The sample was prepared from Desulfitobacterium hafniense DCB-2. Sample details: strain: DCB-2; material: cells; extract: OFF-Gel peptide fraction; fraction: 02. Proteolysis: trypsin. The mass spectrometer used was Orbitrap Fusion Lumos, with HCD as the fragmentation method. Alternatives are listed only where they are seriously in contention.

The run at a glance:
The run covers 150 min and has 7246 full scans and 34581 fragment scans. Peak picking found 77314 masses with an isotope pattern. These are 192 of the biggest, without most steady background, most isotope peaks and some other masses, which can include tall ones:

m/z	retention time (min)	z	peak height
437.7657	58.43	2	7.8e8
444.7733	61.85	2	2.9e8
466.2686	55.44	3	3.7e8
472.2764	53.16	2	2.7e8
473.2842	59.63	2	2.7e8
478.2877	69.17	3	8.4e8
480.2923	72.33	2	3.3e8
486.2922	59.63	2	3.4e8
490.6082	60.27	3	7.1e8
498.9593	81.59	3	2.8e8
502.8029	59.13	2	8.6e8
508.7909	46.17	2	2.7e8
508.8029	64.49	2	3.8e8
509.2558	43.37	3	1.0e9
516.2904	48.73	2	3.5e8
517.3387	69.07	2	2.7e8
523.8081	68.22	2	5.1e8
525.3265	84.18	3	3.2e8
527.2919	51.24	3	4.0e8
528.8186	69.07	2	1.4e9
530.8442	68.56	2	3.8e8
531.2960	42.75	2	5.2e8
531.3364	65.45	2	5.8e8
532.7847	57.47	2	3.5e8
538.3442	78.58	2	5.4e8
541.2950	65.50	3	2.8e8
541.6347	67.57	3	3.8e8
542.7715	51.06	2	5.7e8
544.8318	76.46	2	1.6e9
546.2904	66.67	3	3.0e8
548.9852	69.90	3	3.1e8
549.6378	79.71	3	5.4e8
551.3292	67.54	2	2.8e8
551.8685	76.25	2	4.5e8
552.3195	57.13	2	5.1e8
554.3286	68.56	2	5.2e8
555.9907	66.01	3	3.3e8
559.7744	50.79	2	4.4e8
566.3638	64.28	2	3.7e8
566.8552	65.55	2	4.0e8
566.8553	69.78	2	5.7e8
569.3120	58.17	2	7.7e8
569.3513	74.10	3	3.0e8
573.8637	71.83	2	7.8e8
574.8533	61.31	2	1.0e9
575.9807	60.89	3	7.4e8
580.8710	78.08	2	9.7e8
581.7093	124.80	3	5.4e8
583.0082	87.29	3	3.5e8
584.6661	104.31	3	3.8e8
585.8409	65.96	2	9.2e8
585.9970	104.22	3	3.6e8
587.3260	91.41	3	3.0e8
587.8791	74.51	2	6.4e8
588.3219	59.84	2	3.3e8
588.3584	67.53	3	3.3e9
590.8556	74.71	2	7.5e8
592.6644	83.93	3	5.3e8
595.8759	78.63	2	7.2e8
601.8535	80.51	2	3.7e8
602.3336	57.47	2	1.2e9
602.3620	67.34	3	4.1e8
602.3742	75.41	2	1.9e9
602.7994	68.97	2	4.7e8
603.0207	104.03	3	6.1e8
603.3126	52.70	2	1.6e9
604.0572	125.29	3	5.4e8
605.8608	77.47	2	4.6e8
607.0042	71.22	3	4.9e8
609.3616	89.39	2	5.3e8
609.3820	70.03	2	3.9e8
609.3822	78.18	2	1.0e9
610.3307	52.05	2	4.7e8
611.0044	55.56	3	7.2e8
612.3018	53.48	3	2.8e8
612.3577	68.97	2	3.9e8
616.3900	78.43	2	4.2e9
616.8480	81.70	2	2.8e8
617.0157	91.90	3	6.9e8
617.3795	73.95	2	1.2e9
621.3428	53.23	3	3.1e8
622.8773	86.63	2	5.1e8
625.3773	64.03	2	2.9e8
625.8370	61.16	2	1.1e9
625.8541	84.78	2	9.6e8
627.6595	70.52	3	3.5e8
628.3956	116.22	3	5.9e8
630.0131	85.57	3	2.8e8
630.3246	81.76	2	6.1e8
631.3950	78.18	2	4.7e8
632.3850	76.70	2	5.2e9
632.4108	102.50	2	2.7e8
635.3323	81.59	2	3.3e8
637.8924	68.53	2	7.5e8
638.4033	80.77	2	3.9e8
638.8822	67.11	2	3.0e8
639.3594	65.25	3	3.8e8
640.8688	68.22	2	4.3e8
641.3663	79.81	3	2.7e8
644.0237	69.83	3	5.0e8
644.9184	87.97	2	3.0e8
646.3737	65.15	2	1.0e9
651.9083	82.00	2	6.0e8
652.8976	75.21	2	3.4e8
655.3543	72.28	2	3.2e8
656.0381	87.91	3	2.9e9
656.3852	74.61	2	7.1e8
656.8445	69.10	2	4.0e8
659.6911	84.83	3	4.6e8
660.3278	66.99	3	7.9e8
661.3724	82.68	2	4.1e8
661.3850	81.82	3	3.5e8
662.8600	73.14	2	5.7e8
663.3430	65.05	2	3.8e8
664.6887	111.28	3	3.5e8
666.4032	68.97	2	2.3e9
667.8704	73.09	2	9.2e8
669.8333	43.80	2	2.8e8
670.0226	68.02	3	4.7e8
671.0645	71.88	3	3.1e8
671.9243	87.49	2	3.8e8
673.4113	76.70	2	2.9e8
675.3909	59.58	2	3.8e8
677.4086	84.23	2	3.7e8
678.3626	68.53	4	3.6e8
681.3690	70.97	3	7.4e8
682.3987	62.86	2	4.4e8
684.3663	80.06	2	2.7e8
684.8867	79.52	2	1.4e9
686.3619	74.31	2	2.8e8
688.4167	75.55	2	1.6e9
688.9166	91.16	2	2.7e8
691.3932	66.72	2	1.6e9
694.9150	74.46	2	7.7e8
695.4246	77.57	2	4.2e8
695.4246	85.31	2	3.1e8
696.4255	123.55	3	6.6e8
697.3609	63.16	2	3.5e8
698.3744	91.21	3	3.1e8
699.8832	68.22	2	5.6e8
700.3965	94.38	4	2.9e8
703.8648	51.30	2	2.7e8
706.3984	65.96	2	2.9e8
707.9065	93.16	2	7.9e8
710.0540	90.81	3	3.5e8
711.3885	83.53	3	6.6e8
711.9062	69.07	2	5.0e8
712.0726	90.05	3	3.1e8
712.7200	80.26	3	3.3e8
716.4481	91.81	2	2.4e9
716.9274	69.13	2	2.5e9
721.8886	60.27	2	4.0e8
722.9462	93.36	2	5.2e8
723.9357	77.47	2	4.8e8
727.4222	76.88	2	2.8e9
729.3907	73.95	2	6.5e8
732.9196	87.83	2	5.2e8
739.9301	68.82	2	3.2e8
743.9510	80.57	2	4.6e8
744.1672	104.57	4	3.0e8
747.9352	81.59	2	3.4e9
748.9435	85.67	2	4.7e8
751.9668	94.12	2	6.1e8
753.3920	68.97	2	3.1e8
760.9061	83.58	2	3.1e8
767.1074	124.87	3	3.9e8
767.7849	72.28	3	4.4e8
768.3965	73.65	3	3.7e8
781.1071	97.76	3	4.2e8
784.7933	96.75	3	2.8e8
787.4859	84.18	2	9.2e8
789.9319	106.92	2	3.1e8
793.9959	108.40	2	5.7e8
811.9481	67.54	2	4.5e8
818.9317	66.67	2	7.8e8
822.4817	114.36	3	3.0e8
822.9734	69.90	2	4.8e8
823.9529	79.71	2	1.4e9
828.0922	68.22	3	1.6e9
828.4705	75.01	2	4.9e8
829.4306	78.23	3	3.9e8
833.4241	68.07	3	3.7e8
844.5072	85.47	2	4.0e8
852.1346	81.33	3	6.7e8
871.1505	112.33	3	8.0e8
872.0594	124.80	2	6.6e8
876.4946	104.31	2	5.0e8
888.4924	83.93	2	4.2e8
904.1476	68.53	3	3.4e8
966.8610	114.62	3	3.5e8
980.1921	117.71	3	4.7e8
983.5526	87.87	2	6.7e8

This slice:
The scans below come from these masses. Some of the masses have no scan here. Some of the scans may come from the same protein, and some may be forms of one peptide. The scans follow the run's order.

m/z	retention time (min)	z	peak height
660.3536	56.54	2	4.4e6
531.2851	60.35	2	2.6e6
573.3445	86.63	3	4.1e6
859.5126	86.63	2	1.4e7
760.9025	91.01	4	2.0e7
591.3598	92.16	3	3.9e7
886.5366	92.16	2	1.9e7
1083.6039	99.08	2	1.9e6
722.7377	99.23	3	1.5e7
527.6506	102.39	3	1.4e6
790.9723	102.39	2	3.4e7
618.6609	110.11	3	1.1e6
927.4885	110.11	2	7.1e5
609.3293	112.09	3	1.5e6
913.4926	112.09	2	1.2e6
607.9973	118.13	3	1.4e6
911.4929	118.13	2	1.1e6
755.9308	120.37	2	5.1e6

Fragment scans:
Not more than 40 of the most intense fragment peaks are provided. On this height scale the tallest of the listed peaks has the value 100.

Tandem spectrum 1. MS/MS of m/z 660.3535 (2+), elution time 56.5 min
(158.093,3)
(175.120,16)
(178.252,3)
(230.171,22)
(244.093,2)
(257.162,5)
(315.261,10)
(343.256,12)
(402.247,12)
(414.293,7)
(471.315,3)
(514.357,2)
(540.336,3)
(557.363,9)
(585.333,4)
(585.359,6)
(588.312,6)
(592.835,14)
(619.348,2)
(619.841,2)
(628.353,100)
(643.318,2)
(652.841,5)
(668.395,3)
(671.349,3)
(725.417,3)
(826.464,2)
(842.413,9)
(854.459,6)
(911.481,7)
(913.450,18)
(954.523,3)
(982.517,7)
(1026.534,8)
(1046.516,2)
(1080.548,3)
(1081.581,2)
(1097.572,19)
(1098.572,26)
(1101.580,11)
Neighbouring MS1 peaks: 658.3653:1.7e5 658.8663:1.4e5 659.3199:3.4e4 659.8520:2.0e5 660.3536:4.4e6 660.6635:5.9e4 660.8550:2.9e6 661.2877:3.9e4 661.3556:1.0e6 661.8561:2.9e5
Peptide call: no peptide assigned

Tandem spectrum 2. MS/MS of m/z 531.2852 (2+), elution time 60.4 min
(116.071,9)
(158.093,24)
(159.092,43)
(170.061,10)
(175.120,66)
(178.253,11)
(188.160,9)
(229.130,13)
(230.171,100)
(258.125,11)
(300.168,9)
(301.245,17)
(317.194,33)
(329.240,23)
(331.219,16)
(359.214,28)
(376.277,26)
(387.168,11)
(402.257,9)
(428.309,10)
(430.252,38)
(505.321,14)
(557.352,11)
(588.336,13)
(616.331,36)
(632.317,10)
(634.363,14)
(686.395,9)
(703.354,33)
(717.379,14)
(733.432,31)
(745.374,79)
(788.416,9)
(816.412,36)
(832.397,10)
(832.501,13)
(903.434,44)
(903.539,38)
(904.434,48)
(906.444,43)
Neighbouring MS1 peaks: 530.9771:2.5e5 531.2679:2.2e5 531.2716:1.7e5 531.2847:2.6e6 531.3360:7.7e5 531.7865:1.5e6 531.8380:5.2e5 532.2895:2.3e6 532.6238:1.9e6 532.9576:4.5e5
Peptide call: [TMT6plex]-EAWEAAR
Certainty: 0.99
Other contenders: nothing close
From: Peptidase M20 domain-containing protein 2 (Dhaf_0758, B8FW36)
Fragment annotation:
m/z 230.171: intact tag
m/z 745.374: b4
m/z 175.120: y1
m/z 159.092: imm W
m/z 430.252: b2
m/z 816.412: b5
m/z 616.331: b3
m/z 317.194: y3
m/z 703.354: y6
m/z 359.214: b1
m/z 158.093: y1-NH3
m/z 331.219: a1
m/z 717.379: a4
m/z 588.336: a3
m/z 229.130: y2-NH3
m/z 258.125: AW internal
m/z 387.168: AWE internal
m/z 632.317: y5
m/z 300.168: y3-NH3
m/z 402.257: a2
m/z 788.416: a5

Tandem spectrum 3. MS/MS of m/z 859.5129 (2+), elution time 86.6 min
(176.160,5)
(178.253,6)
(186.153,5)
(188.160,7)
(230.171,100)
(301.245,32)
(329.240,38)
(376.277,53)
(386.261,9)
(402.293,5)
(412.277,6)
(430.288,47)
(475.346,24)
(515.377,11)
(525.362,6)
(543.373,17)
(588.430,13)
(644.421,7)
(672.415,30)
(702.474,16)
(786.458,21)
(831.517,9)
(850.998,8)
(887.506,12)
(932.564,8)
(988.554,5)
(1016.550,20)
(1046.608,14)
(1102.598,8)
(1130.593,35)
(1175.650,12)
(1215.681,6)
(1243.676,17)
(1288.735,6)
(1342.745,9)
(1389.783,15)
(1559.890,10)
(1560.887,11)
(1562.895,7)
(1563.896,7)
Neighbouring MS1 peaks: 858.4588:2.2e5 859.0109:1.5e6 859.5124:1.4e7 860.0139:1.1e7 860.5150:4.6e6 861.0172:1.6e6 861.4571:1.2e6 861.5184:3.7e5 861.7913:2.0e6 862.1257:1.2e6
Peptide call: [TMT6plex]-VTIENTENLVK[TMT6plex]
Certainty: 0.99
Other contenders: nothing close
From: Efflux transporter, RND family, MFP subunit (Dhaf_4521, B8FWM4)
Fragment annotation:
m/z 230.171: intact tag
m/z 376.277: y1
m/z 430.288: b2
m/z 329.240: b1
m/z 1130.593: b8
m/z 301.245: a1
m/z 672.415: b4
m/z 475.346: y2
m/z 786.458: b5
m/z 1016.550: b7
m/z 543.373: b3
m/z 1243.676: b9
m/z 702.474: y4
m/z 1389.783: y10
m/z 1046.608: y7
m/z 588.430: y3
m/z 887.506: b6
m/z 1175.650: y8
m/z 515.377: a3
m/z 831.517: y5
m/z 1342.745: b10
m/z 932.564: y6
m/z 850.998: precursor-NH3 2+
m/z 1102.598: a8
m/z 644.421: a4
m/z 1288.735: y9
m/z 412.277: b2-H2O
m/z 1215.681: a9
m/z 525.362: b3-H2O
m/z 402.293: a2
m/z 988.554: a7

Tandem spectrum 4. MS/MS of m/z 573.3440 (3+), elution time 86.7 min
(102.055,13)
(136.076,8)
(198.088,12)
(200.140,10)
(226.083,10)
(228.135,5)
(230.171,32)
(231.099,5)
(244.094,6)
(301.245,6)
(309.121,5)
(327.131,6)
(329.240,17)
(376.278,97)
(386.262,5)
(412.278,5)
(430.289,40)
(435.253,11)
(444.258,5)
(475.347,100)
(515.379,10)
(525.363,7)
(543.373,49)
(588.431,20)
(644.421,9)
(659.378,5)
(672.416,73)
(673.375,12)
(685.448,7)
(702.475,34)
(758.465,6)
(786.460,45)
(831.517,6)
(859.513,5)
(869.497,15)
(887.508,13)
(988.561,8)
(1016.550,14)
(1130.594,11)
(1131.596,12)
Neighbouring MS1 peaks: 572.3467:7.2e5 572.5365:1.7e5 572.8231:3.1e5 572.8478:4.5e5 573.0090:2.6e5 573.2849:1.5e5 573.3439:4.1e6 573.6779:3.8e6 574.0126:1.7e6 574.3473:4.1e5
Same neutral mass as scan 3, in a different charge state and at about the same time. Shared peaks include scan 3's b6, b7, b8, y1, y2, y3, y4 and y5.
Peptide call: [TMT6plex]-VTIENTENLVK[TMT6plex]
Certainty: 0.99
Other contenders: nothing close
From: Efflux transporter, RND family, MFP subunit (Dhaf_4521, B8FWM4)
Fragment annotation:
m/z 475.347: y2
m/z 376.278: y1
m/z 672.416: b4
m/z 543.373: b3
m/z 786.460: b5
m/z 430.289: b2
m/z 702.475: y4
m/z 230.171: intact tag
m/z 588.431: y3
m/z 329.240: b1
m/z 869.497: b6-H2O
m/z 1016.550: b7
m/z 887.508: b6
m/z 102.055: imm E
m/z 1131.596: b8 isotope
m/z 1130.594: b8
m/z 515.379: a3
m/z 200.140: NL-CO internal
m/z 226.083: EN-H2O internal
m/z 644.421: a4
m/z 988.561: a7
m/z 525.363: b3-H2O
m/z 685.448: y4-NH3
m/z 244.094: EN internal
m/z 301.245: a1
m/z 758.465: a5
m/z 831.517: y5
m/z 231.099: TE internal
m/z 412.278: b2-H2O
m/z 859.513: precursor 2+
m/z 228.135: NL internal

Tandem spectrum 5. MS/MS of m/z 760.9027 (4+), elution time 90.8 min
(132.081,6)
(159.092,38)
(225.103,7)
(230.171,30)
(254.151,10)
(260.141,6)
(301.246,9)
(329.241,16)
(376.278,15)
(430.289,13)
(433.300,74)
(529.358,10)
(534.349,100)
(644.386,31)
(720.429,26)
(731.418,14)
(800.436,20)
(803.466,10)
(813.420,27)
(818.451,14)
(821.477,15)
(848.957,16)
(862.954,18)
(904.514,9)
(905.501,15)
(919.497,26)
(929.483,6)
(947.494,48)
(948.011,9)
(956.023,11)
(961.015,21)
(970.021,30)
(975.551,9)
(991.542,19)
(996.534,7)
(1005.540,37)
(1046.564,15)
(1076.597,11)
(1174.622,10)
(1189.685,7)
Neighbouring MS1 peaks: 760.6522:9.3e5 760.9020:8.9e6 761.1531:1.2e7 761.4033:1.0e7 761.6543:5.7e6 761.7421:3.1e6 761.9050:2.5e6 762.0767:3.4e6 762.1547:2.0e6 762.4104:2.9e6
Peptide call: unidentified

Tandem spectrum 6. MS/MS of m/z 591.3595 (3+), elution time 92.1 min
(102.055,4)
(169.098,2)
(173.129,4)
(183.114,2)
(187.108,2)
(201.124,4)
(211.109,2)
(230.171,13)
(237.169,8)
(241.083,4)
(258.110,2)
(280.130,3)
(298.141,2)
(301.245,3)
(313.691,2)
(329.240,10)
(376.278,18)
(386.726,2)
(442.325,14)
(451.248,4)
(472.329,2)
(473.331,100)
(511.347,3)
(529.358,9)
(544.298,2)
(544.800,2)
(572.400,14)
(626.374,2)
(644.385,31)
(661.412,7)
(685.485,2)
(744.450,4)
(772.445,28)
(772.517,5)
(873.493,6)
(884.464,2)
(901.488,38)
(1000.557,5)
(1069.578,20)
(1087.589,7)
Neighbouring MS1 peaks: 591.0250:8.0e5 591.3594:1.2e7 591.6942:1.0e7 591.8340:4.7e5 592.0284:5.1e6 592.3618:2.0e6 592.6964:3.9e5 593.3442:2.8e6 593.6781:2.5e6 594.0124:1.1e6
Peptide call: [TMT6plex]-VISDQEVSIVPK[TMT6plex]
Certainty: 0.99
Other contenders: nothing close
From: Efflux transporter, RND family, MFP subunit (Dhaf_4521, B8FWM4)
Fragment annotation:
m/z 473.331: y2
m/z 901.488: b6
m/z 644.385: b4
m/z 772.445: b5
m/z 1069.578: b8-H2O
m/z 376.278: y1
m/z 442.325: b2
m/z 572.400: y3
m/z 230.171: intact tag
m/z 329.240: b1
m/z 529.358: b3
m/z 237.169: y2 2+
m/z 1087.589: b8
m/z 873.493: a6
m/z 772.517: y5
m/z 1000.557: b7
m/z 102.055: imm E
m/z 173.129: IS-CO internal
m/z 744.450: a5
m/z 201.124: IS internal
m/z 301.245: a1
m/z 511.347: b3-H2O
m/z 884.464: b6-NH3
m/z 685.485: y4
m/z 626.374: b4-H2O
m/z 258.110: QE internal
m/z 187.108: VS internal
m/z 183.114: IS-H2O internal
m/z 169.098: VS-H2O internal

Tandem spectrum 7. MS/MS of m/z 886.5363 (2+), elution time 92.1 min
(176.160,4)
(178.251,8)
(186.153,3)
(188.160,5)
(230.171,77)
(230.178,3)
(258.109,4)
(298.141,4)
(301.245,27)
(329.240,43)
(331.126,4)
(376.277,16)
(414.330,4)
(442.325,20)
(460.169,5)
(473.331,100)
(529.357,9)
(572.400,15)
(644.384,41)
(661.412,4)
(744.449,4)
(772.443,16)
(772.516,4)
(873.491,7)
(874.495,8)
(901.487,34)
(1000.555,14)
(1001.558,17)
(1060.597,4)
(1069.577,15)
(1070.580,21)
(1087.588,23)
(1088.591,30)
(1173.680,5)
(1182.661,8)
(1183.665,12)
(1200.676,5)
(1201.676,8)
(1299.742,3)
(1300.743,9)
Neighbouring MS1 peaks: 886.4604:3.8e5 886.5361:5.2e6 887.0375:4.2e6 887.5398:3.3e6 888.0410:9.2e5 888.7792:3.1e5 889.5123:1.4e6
The same neutral mass as scan 6, at another charge and at about the same time. The peaks in common include scan 6's b5, b6, b7, b8, y1, y2, y3 and y5.
Peptide call: [TMT6plex]-VISDQEVSIVPK[TMT6plex]
Certainty: 0.99
Other contenders: nothing close
From: Efflux transporter, RND family, MFP subunit (Dhaf_4521, B8FWM4)
Fragment annotation:
m/z 473.331: y2
m/z 230.171: intact tag
m/z 329.240: b1
m/z 644.384: b4
m/z 901.487: b6
m/z 1088.591: b8 isotope
m/z 301.245: a1
m/z 1087.588: b8
m/z 442.325: b2
m/z 1001.558: b7 isotope
m/z 772.443: b5
m/z 376.277: y1
m/z 572.400: y3
m/z 1069.577: b8-H2O
m/z 1000.555: b7
m/z 529.357: b3
m/z 1182.661: b9-H2O
m/z 873.491: a6
m/z 460.169: SDQE internal
m/z 1200.676: b9
m/z 772.516: y5
m/z 258.109: QE internal
m/z 414.330: a2
m/z 744.449: a5
m/z 331.126: SDQ internal
m/z 1299.742: b10

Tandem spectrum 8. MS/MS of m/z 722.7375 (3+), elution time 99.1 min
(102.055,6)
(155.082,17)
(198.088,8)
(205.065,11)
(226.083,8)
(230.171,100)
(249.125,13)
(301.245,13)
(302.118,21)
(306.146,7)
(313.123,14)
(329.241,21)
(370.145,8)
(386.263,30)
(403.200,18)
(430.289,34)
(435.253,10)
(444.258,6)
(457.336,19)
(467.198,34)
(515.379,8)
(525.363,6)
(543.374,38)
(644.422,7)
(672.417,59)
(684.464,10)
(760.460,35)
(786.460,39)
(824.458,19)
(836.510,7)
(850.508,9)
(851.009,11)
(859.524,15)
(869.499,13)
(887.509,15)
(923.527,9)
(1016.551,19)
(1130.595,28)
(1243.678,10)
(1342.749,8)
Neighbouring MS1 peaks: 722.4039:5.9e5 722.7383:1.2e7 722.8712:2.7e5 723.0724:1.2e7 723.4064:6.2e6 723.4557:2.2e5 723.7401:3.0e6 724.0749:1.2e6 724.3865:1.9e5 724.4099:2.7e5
Against scan 3, this peptide measures about 448.18 Da heavier. Recurring here: that scan's b3, b4, b5, b6, b7, b8, b9 and b10. Shifted by that mass: that scan's y1 to 824.458 (y5 here), y2 to 923.527 (y6 here).
Peptide call: [TMT6plex]-VTIENTENLVK[TMT6plex]PGM[Oxidation]F
Certainty: 0.95
Other contenders: [TMT6plex]-VTIENTENLVK[TMT6plex]P[Oxidation]GMF (confidence 0.05)
The site of the modification is ambiguous.
From: Efflux transporter, RND family, MFP subunit (Dhaf_4521, B8FWM4)
Fragment annotation (top candidate):
m/z 230.171: intact tag
m/z 672.417: b4
m/z 786.460: b5
m/z 543.374: b3
m/z 760.460: y5-CH4SO
m/z 430.289: b2
m/z 467.198: y4
m/z 1130.595: b8
m/z 302.118: PGM[Oxidation] internal
m/z 329.241: b1
m/z 457.336: VK[TMT6plex] internal
m/z 824.458: y5
m/z 1016.551: b7
m/z 403.200: y4-CH4SO
m/z 155.082: PG internal
m/z 887.509: b6
m/z 859.524: y6-CH4SO
m/z 313.123: y2
m/z 869.499: b6-H2O
m/z 301.245: a1
m/z 249.125: y2-CH4SO
m/z 851.009: b11 2+ isotope
m/z 205.065: GM[Oxidation] internal
m/z 1243.678: b9
m/z 684.464: NLVK[TMT6plex] internal
m/z 923.527: y6
m/z 850.508: b11 2+
m/z 515.379: a3
m/z 1342.749: b10
m/z 370.145: y3
m/z 644.422: a4
m/z 306.146: y3-CH4SO
m/z 102.055: imm E
m/z 525.363: b3-H2O

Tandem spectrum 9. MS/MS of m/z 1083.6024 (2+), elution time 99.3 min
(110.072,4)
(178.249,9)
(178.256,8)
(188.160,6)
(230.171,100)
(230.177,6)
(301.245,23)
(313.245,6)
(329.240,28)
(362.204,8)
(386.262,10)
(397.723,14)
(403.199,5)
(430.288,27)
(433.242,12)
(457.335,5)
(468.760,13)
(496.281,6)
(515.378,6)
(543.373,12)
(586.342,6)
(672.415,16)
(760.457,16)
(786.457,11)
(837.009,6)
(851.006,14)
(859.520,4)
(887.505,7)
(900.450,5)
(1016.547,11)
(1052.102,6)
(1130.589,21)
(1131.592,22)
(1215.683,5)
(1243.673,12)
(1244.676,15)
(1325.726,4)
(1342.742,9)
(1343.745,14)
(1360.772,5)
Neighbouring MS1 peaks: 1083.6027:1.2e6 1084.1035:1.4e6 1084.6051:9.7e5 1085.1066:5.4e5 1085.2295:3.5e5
Same neutral mass as scan 8, at another charge and at about the same time. A modification may sit on another residue here, which would move the fragments between the two sites. Recurring here: scan 8's b3, b4, b5, b6, b7, b8, b9 and b10.
Peptide call: [TMT6plex]-VTIENTENLVK[TMT6plex]P[Oxidation]GMF
Certainty: 0.65
Other contenders: [TMT6plex]-VTIENTENLVK[TMT6plex]PGM[Oxidation]F (confidence 0.30)
The site of the modification is ambiguous.
From: Efflux transporter, RND family, MFP subunit (Dhaf_4521, B8FWM4)
Fragment annotation (top candidate):
m/z 230.171: intact tag
m/z 329.240: b1
m/z 430.288: b2
m/z 301.245: a1
m/z 1131.592: b8 isotope
m/z 1130.589: b8
m/z 672.415: b4
m/z 1244.676: b9 isotope
m/z 1343.745: b10 isotope
m/z 543.373: b3
m/z 1243.673: b9
m/z 786.457: b5
m/z 1016.547: b7
m/z 1342.742: b10
m/z 887.505: b6
m/z 515.378: a3
m/z 1215.683: a9
m/z 1325.726: b10-NH3

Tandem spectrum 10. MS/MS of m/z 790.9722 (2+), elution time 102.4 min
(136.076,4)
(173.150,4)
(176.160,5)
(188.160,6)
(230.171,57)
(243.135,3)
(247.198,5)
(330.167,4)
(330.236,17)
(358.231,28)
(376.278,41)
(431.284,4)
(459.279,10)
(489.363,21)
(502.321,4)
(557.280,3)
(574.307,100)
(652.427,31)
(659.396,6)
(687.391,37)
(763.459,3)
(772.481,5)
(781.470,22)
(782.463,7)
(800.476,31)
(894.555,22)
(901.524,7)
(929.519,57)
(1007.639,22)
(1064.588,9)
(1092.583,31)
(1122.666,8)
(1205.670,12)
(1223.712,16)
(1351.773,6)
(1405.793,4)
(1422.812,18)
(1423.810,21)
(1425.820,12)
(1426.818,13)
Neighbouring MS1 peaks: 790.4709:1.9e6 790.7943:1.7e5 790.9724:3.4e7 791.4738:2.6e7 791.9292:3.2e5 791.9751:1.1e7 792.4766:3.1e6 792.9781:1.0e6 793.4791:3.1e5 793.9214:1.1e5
Peptide call: [TMT6plex]-QTDILEYIK[TMT6plex]
Certainty: 0.99
Other contenders: nothing close
From: LexA repressor (lexA, B8FWD3)
Fragment annotation:
m/z 574.307: b3
m/z 929.519: b6
m/z 230.171: intact tag
m/z 376.278: y1
m/z 687.391: b4
m/z 1092.583: b7
m/z 652.427: y3
m/z 800.476: b5
m/z 358.231: b1
m/z 894.555: y5
m/z 781.470: y4
m/z 1007.639: y6
m/z 489.363: y2
m/z 330.236: a1
m/z 1223.712: y8
m/z 1205.670: b8
m/z 459.279: b2
m/z 1064.588: a7
m/z 1122.666: y7
m/z 901.524: a6
m/z 782.463: precursor-NH3 2+
m/z 659.396: a4
m/z 772.481: a5
m/z 330.167: TDI internal
m/z 431.284: a2
m/z 136.076: imm Y
m/z 763.459: y4-H2O
m/z 557.280: b3-NH3
m/z 243.135: LE internal

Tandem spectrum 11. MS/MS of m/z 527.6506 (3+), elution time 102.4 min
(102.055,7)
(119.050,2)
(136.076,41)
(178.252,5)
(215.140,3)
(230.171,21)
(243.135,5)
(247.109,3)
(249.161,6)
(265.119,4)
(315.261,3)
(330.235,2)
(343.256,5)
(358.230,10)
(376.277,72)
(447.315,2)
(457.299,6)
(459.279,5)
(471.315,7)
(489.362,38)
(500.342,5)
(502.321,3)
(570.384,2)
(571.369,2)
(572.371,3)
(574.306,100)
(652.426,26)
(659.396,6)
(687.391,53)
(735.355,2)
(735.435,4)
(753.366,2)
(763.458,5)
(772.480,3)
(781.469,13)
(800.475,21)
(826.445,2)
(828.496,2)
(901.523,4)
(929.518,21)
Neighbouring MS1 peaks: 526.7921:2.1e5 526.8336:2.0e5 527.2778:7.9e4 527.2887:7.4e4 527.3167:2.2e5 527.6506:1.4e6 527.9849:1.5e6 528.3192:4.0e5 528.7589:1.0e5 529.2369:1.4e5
The same neutral mass as scan 10, in a different charge state and at about the same time. Recurring here: scan 10's b3, b4, b5, b6, y1, y2, y3 and y4.
Peptide call: [TMT6plex]-QTDILEYIK[TMT6plex]
Certainty: 0.99
Other contenders: nothing close
From: LexA repressor (lexA, B8FWD3)
Fragment annotation:
m/z 574.306: b3
m/z 376.277: y1
m/z 687.391: b4
m/z 136.076: imm Y
m/z 489.362: y2
m/z 652.426: y3
m/z 800.475: b5
m/z 230.171: intact tag
m/z 929.518: b6
m/z 781.469: y4
m/z 358.230: b1
m/z 102.055: imm E
m/z 659.396: a4
m/z 763.458: y4-H2O
m/z 243.135: LE internal
m/z 459.279: b2
m/z 901.523: a6
m/z 215.140: LE-CO internal
m/z 772.480: a5
m/z 330.235: a1

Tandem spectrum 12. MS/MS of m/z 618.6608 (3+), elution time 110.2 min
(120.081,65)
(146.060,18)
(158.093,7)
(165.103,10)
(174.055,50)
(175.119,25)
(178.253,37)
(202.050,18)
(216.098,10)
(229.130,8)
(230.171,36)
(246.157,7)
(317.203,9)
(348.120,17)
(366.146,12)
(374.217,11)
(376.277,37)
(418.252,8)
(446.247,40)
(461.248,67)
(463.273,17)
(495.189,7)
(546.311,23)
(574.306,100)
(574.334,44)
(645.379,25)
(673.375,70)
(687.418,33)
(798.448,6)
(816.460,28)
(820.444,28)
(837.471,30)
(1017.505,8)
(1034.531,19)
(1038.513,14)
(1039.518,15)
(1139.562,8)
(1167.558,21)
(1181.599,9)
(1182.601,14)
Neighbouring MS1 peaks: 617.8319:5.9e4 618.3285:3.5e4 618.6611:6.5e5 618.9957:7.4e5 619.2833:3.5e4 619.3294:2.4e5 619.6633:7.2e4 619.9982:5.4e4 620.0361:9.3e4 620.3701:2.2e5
Peptide call: [TMT6plex]-SEQVFW[Dioxidation]ELISQAR
Certainty: 0.90
Other contenders: nothing close
From: Negative regulator of genetic competence (Dhaf_4102, B8FTL9)
Fragment annotation:
m/z 574.306: b3
m/z 673.375: b4
m/z 461.248: y4
m/z 120.081: imm F
m/z 574.334: y5
m/z 446.247: b2
m/z 230.171: intact tag
m/z 687.418: y6
m/z 816.460: y7
m/z 820.444: b5
m/z 175.119: y1
m/z 645.379: a4
m/z 546.311: a3
m/z 1167.558: b7
m/z 1034.531: y8
m/z 348.120: W[Dioxidation]E internal
m/z 1039.518: b6 isotope
m/z 1038.513: b6
m/z 366.146: FW[Dioxidation] internal
m/z 374.217: y3
m/z 216.098: SQ internal
m/z 1181.599: y9
m/z 317.203: b1
m/z 1017.505: y8-NH3
m/z 1139.562: a7
m/z 418.252: a2
m/z 229.130: y2-NH3
m/z 246.157: y2
m/z 495.189: FW[Dioxidation]E internal
m/z 158.093: y1-NH3
m/z 798.448: y7-H2O

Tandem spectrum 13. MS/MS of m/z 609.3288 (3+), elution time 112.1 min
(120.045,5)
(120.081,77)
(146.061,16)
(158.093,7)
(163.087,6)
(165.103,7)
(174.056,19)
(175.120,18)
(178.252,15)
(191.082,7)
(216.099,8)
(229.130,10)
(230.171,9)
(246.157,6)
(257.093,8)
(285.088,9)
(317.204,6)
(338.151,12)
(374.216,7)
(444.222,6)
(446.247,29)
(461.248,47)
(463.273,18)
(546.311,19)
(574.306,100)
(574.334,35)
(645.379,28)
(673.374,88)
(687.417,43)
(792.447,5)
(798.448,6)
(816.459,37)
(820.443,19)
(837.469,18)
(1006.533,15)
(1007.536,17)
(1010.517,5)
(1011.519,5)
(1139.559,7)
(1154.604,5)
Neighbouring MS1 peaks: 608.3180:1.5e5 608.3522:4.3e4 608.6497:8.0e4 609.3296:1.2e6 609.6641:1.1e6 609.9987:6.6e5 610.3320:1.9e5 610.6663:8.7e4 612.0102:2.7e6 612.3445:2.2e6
Compared with scan 12, this peptide measures about 28.00 Da lighter. The peaks in common include that scan's b5, y1, y2, y3, y4, y5, y6 and y7. Moved by the same mass: scan 12's b6 to 1010.517, b7 to 1139.559, y8 to 1006.533.
Peptide call: [TMT6plex]-SEQVFW[Trp->Kynurenin]ELISQAR
Certainty: 0.90
Other contenders: nothing close
From: Negative regulator of genetic competence (Dhaf_4102, B8FTL9)
Fragment annotation:
m/z 574.306: b3
m/z 673.374: b4
m/z 120.081: imm F
m/z 461.248: y4
m/z 687.417: y6
m/z 816.459: y7
m/z 574.334: y5
m/z 446.247: b2
m/z 645.379: a4
m/z 546.311: a3
m/z 820.443: b5
m/z 175.120: y1
m/z 1007.536: y8 isotope
m/z 1006.533: y8
m/z 338.151: FW[Trp->Kynurenin] internal
m/z 229.130: y2-NH3
m/z 230.171: intact tag
m/z 216.099: SQ internal
m/z 1139.559: b7
m/z 374.216: y3
m/z 158.093: y1-NH3
m/z 444.222: y4-NH3
m/z 246.157: y2
m/z 317.204: b1
m/z 798.448: y7-H2O
m/z 1011.519: b6 isotope
m/z 1010.517: b6
m/z 792.447: a5

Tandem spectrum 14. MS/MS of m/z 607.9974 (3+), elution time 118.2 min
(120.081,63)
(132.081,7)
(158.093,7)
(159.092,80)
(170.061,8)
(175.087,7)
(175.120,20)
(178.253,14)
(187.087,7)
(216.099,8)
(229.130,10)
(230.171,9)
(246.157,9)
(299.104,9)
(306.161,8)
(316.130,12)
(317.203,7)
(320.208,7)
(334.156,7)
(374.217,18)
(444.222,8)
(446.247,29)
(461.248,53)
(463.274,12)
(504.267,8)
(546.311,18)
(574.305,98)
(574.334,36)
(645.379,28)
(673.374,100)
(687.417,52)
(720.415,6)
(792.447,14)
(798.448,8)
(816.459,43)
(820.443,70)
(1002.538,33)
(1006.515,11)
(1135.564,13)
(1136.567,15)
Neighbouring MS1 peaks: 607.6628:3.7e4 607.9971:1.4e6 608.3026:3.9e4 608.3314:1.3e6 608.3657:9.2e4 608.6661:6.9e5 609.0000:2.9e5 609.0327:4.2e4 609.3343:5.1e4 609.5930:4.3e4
Relative to scan 13, the neutral mass is about 3.99 Da lighter. Shared peaks include scan 13's b5, y1, y2, y3, y4, y5, y6 and y7. Shifted by that mass: that scan's b6 to 1006.515, b7 to 1135.564, y8 to 1002.538.
Peptide call: [TMT6plex]-SEQVFWELISQAR
Certainty: 0.99
Other contenders: nothing close
From: Negative regulator of genetic competence (Dhaf_4102, B8FTL9)
Fragment annotation:
m/z 673.374: b4
m/z 574.305: b3
m/z 159.092: imm W
m/z 820.443: b5
m/z 120.081: imm F
m/z 461.248: y4
m/z 687.417: y6
m/z 816.459: y7
m/z 574.334: y5
m/z 1002.538: y8
m/z 446.247: b2
m/z 645.379: a4
m/z 175.120: y1
m/z 374.217: y3
m/z 546.311: a3
m/z 1136.567: b7 isotope
m/z 792.447: a5
m/z 1135.564: b7
m/z 316.130: WE internal
m/z 1006.515: b6
m/z 229.130: y2-NH3
m/z 230.171: intact tag
m/z 246.157: y2
m/z 444.222: y4-NH3
m/z 216.099: SQ internal
m/z 798.448: y7-H2O
m/z 306.161: FW-CO internal
m/z 317.203: b1
m/z 334.156: FW internal
m/z 158.093: y1-NH3

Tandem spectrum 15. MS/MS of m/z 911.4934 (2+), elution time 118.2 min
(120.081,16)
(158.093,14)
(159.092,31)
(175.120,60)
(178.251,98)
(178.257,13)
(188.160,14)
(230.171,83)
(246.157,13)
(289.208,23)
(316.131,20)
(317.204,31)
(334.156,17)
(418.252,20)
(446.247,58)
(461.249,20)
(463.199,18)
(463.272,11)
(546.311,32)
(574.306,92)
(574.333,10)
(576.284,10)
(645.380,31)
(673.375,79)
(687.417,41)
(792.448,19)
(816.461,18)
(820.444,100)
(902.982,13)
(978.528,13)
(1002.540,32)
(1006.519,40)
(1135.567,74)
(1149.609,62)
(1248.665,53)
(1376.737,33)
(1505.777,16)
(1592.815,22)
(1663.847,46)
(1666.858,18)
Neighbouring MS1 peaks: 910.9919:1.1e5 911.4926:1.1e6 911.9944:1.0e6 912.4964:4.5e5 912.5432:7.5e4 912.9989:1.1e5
Same neutral mass as scan 14, in a different charge state and at about the same time. The peaks in common include that scan's b7, y1, y2, y4, y5, y6, y7 and y8.
Peptide call: [TMT6plex]-SEQVFWELISQAR
Certainty: 0.99
Other contenders: nothing close
From: Negative regulator of genetic competence (Dhaf_4102, B8FTL9)
Fragment annotation:
m/z 820.444: b5
m/z 574.306: b3
m/z 230.171: intact tag
m/z 673.375: b4
m/z 1135.567: b7
m/z 1149.609: y9
m/z 175.120: y1
m/z 446.247: b2
m/z 687.417: y6
m/z 1006.519: b6
m/z 1376.737: y11
m/z 546.311: a3
m/z 1002.540: y8
m/z 645.380: a4
m/z 317.204: b1
m/z 159.092: imm W
m/z 289.208: a1
m/z 316.131: WE internal
m/z 461.249: y4
m/z 418.252: a2
m/z 792.448: a5
m/z 463.199: FWE internal
m/z 816.461: y7
m/z 334.156: FW internal
m/z 120.081: imm F
m/z 1505.777: y12
m/z 158.093: y1-NH3
m/z 902.982: precursor-NH3 2+
m/z 246.157: y2
m/z 978.528: a6
m/z 574.333: y5
m/z 576.284: FWEL internal

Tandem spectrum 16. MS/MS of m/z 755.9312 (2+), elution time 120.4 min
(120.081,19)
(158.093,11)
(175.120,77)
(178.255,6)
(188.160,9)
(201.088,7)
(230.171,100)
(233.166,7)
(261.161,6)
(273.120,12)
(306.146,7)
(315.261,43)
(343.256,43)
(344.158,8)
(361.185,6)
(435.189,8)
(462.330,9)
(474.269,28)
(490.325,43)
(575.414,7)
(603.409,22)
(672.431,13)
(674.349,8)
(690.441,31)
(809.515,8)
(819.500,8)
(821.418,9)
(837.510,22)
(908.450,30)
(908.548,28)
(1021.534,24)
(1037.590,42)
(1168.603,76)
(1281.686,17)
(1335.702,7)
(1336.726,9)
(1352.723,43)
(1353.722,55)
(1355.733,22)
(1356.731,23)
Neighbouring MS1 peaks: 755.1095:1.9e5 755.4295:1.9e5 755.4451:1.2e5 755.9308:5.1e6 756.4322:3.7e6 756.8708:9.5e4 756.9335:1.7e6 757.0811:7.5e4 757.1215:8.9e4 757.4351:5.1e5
Peptide call: [TMT6plex]-IFISFAELADR
Certainty: 0.99
Other contenders: nothing close
From: Negative regulator of genetic competence (Dhaf_4102, B8FTL9)
Fragment annotation:
m/z 230.171: intact tag
m/z 175.120: y1
m/z 1168.603: y10
m/z 490.325: b2
m/z 343.256: b1
m/z 315.261: a1
m/z 1037.590: b7
m/z 690.441: b4
m/z 908.450: y8
m/z 474.269: y4
m/z 908.548: b6
m/z 1021.534: y9
m/z 837.510: b5
m/z 603.409: b3
m/z 120.081: imm F
m/z 672.431: b4-H2O
m/z 273.120: y2-NH3
m/z 158.093: y1-NH3
m/z 462.330: a2
m/z 821.418: y7
m/z 435.189: SFAE internal
m/z 674.349: y6
m/z 819.500: b5-H2O
m/z 344.158: y3-NH3
m/z 809.515: a5
m/z 201.088: AE internal
m/z 306.146: SFA internal
m/z 233.166: FI-CO internal
m/z 575.414: a3
m/z 361.185: y3
m/z 261.161: FI internal

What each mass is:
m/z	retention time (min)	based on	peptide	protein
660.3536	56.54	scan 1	no label	-
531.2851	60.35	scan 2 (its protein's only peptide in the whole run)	[TMT6plex]-EAWEAAR	Peptidase M20 domain-containing protein 2 (B8FW36) (rests on one peptide)
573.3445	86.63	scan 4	[TMT6plex]-VTIENTENLVK[TMT6plex]	Efflux transporter, RND family, MFP subunit (B8FWM4)
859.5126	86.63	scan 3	[TMT6plex]-VTIENTENLVK[TMT6plex]	Efflux transporter, RND family, MFP subunit (B8FWM4)
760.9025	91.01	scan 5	no label	-
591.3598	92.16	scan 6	[TMT6plex]-VISDQEVSIVPK[TMT6plex]	Efflux transporter, RND family, MFP subunit (B8FWM4)
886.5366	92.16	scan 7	[TMT6plex]-VISDQEVSIVPK[TMT6plex]	Efflux transporter, RND family, MFP subunit (B8FWM4)
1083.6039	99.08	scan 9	[TMT6plex]-VTIENTENLVK[TMT6plex]P[Oxidation]GMF (site uncertain)	Efflux transporter, RND family, MFP subunit (B8FWM4)
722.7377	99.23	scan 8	[TMT6plex]-VTIENTENLVK[TMT6plex]PGM[Oxidation]F (site uncertain)	Efflux transporter, RND family, MFP subunit (B8FWM4)
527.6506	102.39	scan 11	[TMT6plex]-QTDILEYIK[TMT6plex]	lexA
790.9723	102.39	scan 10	[TMT6plex]-QTDILEYIK[TMT6plex]	lexA
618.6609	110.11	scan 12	[TMT6plex]-SEQVFW[Dioxidation]ELISQAR	Negative regulator of genetic competence (B8FTL9)
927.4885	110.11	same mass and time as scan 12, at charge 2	[TMT6plex]-SEQVFW[Dioxidation]ELISQAR	Negative regulator of genetic competence (B8FTL9)
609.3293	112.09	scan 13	[TMT6plex]-SEQVFW[Trp->Kynurenin]ELISQAR	Negative regulator of genetic competence (B8FTL9)
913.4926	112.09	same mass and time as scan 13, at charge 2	[TMT6plex]-SEQVFW[Trp->Kynurenin]ELISQAR	Negative regulator of genetic competence (B8FTL9)
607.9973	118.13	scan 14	[TMT6plex]-SEQVFWELISQAR	Negative regulator of genetic competence (B8FTL9)
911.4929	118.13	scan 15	[TMT6plex]-SEQVFWELISQAR	Negative regulator of genetic competence (B8FTL9)
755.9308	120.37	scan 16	[TMT6plex]-IFISFAELADR	Negative regulator of genetic competence (B8FTL9)

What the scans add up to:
- Scans 3, 4, 6, 7, 8 and 9: 3 peptides of Efflux transporter, RND family, MFP subunit (Dhaf_4521, B8FWM4). These scans cover residues 60-71 and 278-292 of its 379 residues.
- Scans 12, 13, 14, 15 and 16: 2 peptides of Negative regulator of genetic competence (Dhaf_4102, B8FTL9). These scans cover residues 13-23 and 37-49 of its 193 residues.